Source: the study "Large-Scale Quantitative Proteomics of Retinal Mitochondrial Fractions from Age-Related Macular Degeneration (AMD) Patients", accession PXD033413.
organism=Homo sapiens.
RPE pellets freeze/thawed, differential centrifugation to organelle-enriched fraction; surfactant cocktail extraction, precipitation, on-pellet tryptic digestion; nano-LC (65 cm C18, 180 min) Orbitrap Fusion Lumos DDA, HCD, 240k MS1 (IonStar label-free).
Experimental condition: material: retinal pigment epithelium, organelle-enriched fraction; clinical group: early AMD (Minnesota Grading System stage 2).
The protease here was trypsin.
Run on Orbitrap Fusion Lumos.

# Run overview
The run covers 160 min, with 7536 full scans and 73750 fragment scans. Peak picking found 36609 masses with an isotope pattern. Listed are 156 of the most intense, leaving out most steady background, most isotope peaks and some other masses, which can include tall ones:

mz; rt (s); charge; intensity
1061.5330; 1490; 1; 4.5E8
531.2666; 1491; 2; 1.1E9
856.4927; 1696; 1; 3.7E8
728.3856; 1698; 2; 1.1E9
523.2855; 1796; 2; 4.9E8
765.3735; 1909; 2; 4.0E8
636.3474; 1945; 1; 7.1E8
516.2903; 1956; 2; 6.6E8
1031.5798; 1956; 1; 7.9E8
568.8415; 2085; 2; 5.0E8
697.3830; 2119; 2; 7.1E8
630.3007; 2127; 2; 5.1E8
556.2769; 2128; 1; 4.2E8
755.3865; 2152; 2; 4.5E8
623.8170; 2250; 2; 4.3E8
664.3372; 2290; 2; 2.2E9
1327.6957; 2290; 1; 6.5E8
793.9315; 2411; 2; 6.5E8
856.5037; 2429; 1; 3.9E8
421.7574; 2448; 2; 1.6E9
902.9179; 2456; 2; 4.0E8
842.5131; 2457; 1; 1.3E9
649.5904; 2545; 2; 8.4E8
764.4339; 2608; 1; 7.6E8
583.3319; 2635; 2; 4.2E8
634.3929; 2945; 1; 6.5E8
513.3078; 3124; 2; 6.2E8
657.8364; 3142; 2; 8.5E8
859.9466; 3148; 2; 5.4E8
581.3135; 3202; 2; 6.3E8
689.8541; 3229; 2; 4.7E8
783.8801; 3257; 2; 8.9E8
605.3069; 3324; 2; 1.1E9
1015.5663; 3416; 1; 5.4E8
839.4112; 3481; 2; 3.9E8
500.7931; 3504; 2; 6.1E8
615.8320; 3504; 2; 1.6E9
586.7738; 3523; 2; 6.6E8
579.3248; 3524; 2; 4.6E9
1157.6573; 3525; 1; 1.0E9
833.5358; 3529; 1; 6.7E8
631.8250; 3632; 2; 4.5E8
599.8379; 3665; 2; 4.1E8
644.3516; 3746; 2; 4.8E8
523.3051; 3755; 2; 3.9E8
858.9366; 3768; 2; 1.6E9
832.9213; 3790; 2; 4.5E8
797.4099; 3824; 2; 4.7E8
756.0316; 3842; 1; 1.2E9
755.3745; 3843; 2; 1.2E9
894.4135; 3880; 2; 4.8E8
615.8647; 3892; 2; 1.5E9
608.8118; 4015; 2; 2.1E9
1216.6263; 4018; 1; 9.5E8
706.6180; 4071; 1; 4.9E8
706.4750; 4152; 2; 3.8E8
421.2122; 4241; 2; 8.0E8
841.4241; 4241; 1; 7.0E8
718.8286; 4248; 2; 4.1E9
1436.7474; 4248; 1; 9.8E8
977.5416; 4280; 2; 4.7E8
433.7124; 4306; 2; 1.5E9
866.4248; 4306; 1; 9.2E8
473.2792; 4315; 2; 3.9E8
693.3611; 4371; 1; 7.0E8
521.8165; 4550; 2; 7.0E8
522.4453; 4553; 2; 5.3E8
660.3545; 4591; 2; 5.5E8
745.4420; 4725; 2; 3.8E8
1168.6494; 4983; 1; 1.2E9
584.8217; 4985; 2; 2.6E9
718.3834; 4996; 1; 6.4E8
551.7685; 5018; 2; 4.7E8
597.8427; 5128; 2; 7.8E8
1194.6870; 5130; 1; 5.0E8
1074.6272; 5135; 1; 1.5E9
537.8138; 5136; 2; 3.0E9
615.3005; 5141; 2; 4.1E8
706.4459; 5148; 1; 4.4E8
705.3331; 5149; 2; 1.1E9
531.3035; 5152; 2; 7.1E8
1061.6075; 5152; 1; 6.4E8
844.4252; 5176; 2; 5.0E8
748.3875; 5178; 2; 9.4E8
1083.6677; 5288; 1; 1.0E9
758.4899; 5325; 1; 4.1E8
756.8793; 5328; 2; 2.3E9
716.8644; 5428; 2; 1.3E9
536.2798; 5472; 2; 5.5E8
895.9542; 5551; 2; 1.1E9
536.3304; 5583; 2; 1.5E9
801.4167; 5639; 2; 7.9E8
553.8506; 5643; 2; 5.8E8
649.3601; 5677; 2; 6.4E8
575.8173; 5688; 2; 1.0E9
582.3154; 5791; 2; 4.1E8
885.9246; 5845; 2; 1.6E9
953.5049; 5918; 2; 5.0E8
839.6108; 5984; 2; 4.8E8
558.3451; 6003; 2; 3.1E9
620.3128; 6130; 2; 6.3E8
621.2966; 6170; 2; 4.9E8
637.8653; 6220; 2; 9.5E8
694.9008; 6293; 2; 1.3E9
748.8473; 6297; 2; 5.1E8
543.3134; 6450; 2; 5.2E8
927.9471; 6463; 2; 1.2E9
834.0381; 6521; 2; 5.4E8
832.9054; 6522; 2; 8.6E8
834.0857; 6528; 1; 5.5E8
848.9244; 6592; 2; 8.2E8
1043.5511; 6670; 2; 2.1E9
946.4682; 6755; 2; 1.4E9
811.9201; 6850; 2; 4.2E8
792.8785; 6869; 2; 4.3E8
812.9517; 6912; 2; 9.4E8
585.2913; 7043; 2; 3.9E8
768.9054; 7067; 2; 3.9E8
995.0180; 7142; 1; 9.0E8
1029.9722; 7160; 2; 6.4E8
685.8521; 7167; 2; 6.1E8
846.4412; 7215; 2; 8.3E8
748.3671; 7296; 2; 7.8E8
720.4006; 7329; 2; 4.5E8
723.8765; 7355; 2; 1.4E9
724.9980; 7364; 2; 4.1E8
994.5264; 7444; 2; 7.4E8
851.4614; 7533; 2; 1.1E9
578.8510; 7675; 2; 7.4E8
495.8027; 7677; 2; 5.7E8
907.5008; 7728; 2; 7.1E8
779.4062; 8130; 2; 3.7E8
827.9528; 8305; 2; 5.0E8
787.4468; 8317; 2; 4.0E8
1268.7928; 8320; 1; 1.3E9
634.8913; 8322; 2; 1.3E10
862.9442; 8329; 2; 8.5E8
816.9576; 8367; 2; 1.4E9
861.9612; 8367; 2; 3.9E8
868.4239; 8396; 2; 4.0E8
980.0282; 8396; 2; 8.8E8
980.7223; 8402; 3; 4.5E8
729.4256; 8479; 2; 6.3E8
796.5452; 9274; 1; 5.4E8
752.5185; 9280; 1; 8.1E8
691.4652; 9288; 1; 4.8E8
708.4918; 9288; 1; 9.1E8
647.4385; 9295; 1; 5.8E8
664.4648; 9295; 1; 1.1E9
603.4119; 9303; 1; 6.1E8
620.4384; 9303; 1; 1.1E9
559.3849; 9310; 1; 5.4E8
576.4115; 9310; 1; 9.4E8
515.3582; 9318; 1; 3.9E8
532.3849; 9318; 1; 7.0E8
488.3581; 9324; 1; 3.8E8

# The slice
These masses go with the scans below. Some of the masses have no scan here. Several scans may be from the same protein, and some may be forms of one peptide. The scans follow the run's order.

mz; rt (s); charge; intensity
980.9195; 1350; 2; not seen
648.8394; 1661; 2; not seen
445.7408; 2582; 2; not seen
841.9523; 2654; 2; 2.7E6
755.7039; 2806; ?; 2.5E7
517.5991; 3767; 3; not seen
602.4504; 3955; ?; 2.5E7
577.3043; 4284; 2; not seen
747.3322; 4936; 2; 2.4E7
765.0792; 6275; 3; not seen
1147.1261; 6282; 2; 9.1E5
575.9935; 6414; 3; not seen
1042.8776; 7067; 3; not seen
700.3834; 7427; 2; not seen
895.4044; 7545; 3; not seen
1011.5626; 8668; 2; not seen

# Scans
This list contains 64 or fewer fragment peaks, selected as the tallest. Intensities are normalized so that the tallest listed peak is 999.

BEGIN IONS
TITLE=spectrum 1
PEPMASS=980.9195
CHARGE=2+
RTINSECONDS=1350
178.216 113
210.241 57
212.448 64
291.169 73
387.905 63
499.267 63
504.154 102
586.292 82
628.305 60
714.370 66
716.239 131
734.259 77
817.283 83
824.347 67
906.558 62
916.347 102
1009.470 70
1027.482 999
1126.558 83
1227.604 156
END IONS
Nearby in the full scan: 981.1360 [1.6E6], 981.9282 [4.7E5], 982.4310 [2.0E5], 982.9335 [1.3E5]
Peak labels: 1027.482 y10, 1227.604 y12, 716.239 b7-H2O, 504.154 b5, 916.347 b9-H2O, 1126.558 y11, 817.283 b8-H2O, 586.292 y6, 734.259 b7, 291.169 y3, 1009.470 y10-H2O, 714.370 y7, 499.267 y5
Plausible peptides:
#1 TDGDDTETVPSEQSHASGK | 90%

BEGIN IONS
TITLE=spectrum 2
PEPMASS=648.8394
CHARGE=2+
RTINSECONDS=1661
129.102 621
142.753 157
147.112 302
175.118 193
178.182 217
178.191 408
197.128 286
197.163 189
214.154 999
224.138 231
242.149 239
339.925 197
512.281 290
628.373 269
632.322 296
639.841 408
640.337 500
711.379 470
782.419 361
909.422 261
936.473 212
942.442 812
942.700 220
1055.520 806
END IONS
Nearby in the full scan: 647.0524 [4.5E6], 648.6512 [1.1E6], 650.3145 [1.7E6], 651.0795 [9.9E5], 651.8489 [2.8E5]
Peak labels: 214.154 a2, 942.442 y8, 1055.520 y9, 129.102 y1-H2O, 640.337 y5, 711.379 y6, 639.841 precursor-H2O 2+, 782.419 y7, 147.112 y1, 512.281 y4, 242.149 b2, 224.138 b2-H2O
Plausible peptides:
#1 QIIC[Carbamidomethyl]AAQEHVK | 99%

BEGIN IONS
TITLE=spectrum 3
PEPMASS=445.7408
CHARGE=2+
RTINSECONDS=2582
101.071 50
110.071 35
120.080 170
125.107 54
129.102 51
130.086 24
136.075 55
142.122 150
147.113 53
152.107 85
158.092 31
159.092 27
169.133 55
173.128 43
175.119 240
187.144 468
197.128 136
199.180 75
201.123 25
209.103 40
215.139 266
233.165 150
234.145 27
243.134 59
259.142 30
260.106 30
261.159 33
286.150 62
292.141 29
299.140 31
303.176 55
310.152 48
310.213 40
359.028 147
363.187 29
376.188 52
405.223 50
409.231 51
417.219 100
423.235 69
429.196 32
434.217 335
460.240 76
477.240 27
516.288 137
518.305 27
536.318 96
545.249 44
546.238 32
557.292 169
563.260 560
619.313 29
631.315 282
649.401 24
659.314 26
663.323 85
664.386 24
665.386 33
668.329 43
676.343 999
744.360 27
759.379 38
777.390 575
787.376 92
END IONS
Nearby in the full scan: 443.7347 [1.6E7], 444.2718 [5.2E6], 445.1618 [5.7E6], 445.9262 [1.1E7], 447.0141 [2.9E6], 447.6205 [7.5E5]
Peak labels: 676.343 y5, 777.390 y6, 563.260 y4, 187.144 a2, 434.217 y3, 215.139 b2, 175.119 y1, 197.128 b2-H2O, 286.150 y2-NH3, 243.134 internal LE, 303.176 y2, 101.071 immonium Q, 545.249 y4-H2O, 310.213 b3-H2O, 759.379 y6-H2O, 546.238 y4-NH3, 158.092 y1-NH3, 260.106 internal MQ, 659.314 y5-NH3
Plausible peptides:
#1 LTLEMQR | 99%
Further peaks fit a co-eluting peptide: LFDVGGQR (2+, m/z 446.24): 261.159 b2, 376.188 b3, 417.219 y4, 516.288 y5, 631.315 y6

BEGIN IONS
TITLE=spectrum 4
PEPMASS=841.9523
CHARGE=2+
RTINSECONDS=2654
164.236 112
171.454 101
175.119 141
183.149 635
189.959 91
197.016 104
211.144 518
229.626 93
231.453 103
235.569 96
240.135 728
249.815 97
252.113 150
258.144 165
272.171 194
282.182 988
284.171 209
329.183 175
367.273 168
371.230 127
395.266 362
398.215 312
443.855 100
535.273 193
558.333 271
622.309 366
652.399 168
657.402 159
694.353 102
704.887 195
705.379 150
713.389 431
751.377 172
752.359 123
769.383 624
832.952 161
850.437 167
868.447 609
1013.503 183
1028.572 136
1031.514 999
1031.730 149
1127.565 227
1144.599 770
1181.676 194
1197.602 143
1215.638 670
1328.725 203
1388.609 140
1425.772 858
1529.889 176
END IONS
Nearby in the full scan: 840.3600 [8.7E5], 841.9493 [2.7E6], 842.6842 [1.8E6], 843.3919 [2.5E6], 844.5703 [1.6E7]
Peak labels: 1031.514 y8, 282.182 internal PLA, 1425.772 y12, 1144.599 y9, 240.135 b2-H2O, 1215.638 y10, 183.149 internal PL-CO, 769.383 y6, 868.447 y7, 211.144 internal PL, 713.389 y12 2+, 622.309 y5, 395.266 internal PLAL, 398.215 y3, 558.333 internal PLALY, 1127.565 y9-NH3, 284.171 y2, 1328.725 y11, 704.887 y12-NH3 2+, 535.273 y4, 1013.503 y8-H2O, 751.377 y6-H2O, 652.399 b6, 850.437 y7-H2O, 258.144 b2, 832.952 precursor-H2O 2+, 657.402 internal PLALYV, 1197.602 y10-H2O, 752.359 y6-NH3
Plausible peptides:
#1 EKPLALYVFSHNHK | 99%

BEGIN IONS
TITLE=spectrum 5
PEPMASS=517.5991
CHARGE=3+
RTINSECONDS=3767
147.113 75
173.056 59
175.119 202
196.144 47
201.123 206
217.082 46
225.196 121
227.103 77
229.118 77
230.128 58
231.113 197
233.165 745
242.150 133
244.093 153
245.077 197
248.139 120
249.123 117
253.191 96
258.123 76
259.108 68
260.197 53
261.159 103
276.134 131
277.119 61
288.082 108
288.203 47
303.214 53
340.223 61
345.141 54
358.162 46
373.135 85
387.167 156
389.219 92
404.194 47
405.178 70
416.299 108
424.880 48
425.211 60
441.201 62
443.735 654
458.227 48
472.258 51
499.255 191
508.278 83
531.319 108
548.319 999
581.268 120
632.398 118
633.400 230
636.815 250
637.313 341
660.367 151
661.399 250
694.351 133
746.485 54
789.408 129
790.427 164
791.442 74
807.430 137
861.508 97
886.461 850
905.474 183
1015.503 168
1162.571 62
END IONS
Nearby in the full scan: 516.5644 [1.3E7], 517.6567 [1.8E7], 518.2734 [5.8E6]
Peak labels: 886.461 y7, 233.165 a2, 443.735 y7 2+, 637.313 y10-NH3 2+, 636.815 y10-H2O 2+, 201.123 internal DI-CO, 175.119 y1, 245.077 internal ED, 499.255 y8-H2O 2+, 1015.503 y8, 387.167 internal QFE-H2O, 660.367 y5, 242.150 internal IQ, 276.134 internal QF, 789.408 y6, 248.139 internal QF-CO, 249.123 internal FE-CO, 531.319 y4, 416.299 y3, 261.159 b2, 389.219 b3, 229.118 internal DI, 227.103 internal EP, 405.178 internal QFE, 259.108 internal FE-H2O, 1162.571 y9, 277.119 internal FE, 303.214 y2, 358.162 internal EDI, 217.082 internal ED-CO
Plausible peptides:
#1 FIQFEPEEDIKR | 99%

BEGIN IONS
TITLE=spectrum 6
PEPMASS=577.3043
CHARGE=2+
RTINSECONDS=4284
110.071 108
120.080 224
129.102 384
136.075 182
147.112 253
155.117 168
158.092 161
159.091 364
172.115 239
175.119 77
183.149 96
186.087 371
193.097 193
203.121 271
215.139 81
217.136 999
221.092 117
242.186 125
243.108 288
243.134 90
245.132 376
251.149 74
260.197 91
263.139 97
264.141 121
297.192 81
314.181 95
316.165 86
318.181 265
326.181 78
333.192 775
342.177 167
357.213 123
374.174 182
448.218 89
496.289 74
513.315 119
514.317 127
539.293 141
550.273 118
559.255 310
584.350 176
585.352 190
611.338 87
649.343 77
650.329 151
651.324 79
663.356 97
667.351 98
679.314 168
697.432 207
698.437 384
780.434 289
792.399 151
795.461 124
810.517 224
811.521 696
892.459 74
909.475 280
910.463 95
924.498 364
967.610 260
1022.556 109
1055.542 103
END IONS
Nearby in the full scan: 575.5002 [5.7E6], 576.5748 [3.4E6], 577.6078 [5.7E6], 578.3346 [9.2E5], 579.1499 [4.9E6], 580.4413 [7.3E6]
Peak labels: 217.136 a2, 245.132 b2, 780.434 y7, 909.475 y8, 374.174 b3, 650.329 y6-NH3, 539.293 y5, 1022.556 y9, 110.071 immonium H, 667.351 y6, 892.459 y8-NH3
Plausible peptides:
#1 MLELQNGHIV | 99%

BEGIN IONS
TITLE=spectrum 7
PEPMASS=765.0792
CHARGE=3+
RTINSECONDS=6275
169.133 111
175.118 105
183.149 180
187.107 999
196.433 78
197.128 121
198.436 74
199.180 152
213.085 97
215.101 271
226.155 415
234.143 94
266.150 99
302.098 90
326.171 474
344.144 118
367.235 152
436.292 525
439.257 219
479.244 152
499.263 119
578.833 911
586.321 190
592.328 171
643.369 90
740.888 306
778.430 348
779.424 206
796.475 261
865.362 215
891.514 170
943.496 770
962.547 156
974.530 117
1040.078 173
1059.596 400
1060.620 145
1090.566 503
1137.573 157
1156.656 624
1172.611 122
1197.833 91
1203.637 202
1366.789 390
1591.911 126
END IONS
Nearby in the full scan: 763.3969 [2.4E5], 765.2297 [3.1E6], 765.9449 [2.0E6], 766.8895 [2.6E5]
Peak labels: 187.107 a2, 578.833 y12 2+, 1156.656 y12, 436.292 internal PKPL, 226.155 internal PK, 1059.596 y11, 1366.789 y14, 778.430 y8, 215.101 b2, 796.475 y16 2+, 1040.078 y21 2+, 592.328 y6, 891.514 y9, 1137.573 b11, 962.547 y10, 479.244 y5, 1591.911 y16, 197.128 internal VP, 344.144 b3, 169.133 internal VP-CO, 266.150 internal PPA, 234.143 y2, 302.098 internal EGD
Plausible peptides:
#1 DVEGDSVPKPLPPALSVISSASK | 99%

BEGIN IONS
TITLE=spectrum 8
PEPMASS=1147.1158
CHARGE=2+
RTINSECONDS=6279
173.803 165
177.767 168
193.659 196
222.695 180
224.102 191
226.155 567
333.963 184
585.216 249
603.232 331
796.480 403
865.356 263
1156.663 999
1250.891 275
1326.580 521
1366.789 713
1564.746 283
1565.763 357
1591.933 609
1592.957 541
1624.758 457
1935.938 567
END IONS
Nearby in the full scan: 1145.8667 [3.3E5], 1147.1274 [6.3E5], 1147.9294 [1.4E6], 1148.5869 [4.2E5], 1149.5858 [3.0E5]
Same neutral mass as scan 7, in a different charge state and at about the same time. Shared peaks include that scan's y12, y14, y16 and y16 2+.
Peak labels: 1156.663 y12, 1366.789 y14, 1591.933 y16, 226.155 internal PK, 796.480 y16 2+, 603.232 b6, 585.216 b6-H2O
Plausible peptides:
#1 DVEGDSVPKPLPPALSVISSASK | 60%

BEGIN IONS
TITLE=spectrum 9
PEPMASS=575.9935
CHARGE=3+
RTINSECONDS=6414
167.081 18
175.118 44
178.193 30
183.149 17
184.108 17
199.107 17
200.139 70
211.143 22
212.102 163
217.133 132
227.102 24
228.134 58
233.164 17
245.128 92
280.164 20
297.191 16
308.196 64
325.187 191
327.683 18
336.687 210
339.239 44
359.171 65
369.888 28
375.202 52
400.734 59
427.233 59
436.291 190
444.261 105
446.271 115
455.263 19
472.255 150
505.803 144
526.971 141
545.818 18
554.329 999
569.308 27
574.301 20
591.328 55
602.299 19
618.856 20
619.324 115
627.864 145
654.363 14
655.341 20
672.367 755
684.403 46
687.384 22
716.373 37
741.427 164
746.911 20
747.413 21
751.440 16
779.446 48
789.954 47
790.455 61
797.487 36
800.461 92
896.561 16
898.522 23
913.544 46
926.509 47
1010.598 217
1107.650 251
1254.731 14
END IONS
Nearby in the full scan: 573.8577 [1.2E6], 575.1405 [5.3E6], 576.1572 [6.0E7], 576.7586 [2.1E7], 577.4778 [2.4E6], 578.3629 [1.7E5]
Peak labels: 554.329 y10 2+, 672.367 y6, 1107.650 y10, 1010.598 y9, 336.687 y6 2+, 325.187 internal PNL, 436.291 internal PPLK, 741.427 y13 2+, 212.102 internal PN, 472.255 b4, 627.864 y11 2+, 505.803 y9 2+, 526.971 y14 3+, 217.133 a2, 619.324 b5, 446.271 y4, 444.261 a4, 800.461 y7, 245.128 b2, 200.139 internal NL-CO, 359.171 b3, 308.196 internal PPL, 790.455 y14 2+ isotope, 400.734 y7 2+, 228.134 internal NL, 591.328 a5, 375.202 internal NLF, 926.509 b8, 789.954 y14 2+, 913.544 y8, 684.403 y12 2+, 175.118 y1, 339.239 internal PLK, 716.373 b6, 569.308 internal PNLFP, 227.102 internal PE, 898.522 a8, 211.143 internal PL, 618.856 y11-H2O 2+, 655.341 y6-NH3, 455.263 internal LFPP, 602.299 b5-NH3, 545.818 y10-NH3 2+, 327.683 y6-H2O 2+, 199.107 internal PE-CO, 183.149 internal PL-CO, 184.108 internal PN-CO
Plausible peptides:
#1 FPNLFPPLKPETVAR | 99%

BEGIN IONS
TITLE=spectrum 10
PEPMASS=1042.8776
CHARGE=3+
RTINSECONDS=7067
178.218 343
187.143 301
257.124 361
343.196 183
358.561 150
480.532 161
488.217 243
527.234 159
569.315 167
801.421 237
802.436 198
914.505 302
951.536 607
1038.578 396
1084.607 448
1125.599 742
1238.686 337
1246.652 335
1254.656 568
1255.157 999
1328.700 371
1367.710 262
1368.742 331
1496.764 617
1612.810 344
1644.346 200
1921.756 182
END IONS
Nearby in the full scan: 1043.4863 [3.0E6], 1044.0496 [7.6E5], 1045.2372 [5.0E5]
Peak labels: none
Plausible peptides: unknown
A peptide near this m/z would explain some peaks: LFETVEELSSPLTAHVTGR (2+, m/z 1043.54): 569.315 y5, 951.536 y9, 1125.599 y11, 1238.686 y12, 1496.764 y14

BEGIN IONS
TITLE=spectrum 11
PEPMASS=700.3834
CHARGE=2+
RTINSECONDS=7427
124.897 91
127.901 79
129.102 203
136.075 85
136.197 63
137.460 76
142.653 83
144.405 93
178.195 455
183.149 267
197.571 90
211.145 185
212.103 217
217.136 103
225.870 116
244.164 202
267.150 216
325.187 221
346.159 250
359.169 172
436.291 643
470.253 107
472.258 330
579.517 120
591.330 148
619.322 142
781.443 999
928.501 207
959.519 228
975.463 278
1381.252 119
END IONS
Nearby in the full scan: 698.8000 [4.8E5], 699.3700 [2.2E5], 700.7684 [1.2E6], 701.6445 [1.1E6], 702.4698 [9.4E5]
Compared with scan 9, the neutral mass is about 326.21 Da lighter. The peaks in common include that scan's b3, b4 and b5. Shifted by that mass: scan 9's y6 to 346.159 (y3 here), y10 to 781.443 (y7 here).
Peak labels: 781.443 y7, 436.291 internal PPLK, 472.258 b4, 346.159 y3, 325.187 internal PNL, 928.501 y8, 359.169 b3, 591.330 a5, 619.322 b5, 217.136 a2
Plausible peptides:
#1 FPNLFPPLKPET | 80%

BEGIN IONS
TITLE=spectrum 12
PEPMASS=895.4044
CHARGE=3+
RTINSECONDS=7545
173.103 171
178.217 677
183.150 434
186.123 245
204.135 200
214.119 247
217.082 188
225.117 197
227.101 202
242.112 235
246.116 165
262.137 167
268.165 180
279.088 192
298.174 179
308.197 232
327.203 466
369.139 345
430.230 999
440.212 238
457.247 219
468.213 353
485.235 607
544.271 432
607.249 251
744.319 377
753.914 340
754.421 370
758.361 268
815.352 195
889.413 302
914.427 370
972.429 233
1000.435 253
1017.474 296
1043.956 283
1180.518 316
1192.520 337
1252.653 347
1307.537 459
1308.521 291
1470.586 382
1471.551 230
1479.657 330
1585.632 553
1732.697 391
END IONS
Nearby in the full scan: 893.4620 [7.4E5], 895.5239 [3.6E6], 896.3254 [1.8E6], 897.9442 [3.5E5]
Peak labels: 430.230 y4, 544.271 y5, 1479.657 y13, 1180.518 y10, 889.413 y8, 1017.474 y9, 758.361 y7, 1000.435 y9-NH3, 186.123 y2-H2O, 440.212 internal VNPE, 308.197 internal PPL, 204.135 y2, 815.352 b7, 217.082 b2
Plausible peptides:
#1 DTC[Carbamidomethyl]PPLMLYNPTTYQMDVNPEGK | 90%

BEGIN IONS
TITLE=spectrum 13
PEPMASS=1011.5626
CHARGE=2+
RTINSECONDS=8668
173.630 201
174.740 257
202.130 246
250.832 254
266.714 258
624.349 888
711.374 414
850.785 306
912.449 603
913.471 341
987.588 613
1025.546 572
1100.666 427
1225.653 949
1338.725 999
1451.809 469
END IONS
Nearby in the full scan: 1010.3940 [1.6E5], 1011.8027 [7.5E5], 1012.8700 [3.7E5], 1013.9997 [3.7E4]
Peak labels: 1338.725 y13, 1225.653 y12, 624.349 y6, 912.449 y9, 1025.546 y10, 1451.809 y14, 711.374 y7
Plausible peptides:
#1 TLVEQLLSLLNSSPGPPTR | 90%

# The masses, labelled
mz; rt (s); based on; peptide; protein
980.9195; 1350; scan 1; TDGDDTETVPSEQSHASGK; TCF25
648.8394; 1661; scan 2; QIIC[Carbamidomethyl]AAQEHVK; HEATR5A
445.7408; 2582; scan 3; LTLEMQR; PRODH
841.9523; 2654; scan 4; EKPLALYVFSHNHK; ALDH3A2
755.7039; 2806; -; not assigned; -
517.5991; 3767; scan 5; FIQFEPEEDIKR; UFSP2
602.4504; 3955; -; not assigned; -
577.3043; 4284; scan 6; MLELQNGHIV; DHRS3
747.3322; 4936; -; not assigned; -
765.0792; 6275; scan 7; DVEGDSVPKPLPPALSVISSASK; HEATR5A
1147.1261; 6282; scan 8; DVEGDSVPKPLPPALSVISSASK (uncertain); HEATR5A, if the peptide is right
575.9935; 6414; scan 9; FPNLFPPLKPETVAR; DHRS3
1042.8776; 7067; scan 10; not assigned; -
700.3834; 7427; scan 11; FPNLFPPLKPET (uncertain); DHRS3, if the peptide is right
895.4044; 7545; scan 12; DTC[Carbamidomethyl]PPLMLYNPTTYQMDVNPEGK; EGFR
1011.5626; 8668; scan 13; TLVEQLLSLLNSSPGPPTR; HEATR5A

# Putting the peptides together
- Scans 2, 7 and 13: 3 peptides of HEAT repeat-containing protein 5A (HEATR5A, Q86XA9). These scans cover residues 51-69, 762-784 and 1632-1642 of its 2040 residues. Scan 8 may belong here too.
- Scans 6 and 9: 2 peptides of Short-chain dehydrogenase/reductase 3 (DHRS3, O75911). These scans cover residues 162-171 and 234-248 of its 302 residues. Scan 11 may belong here too.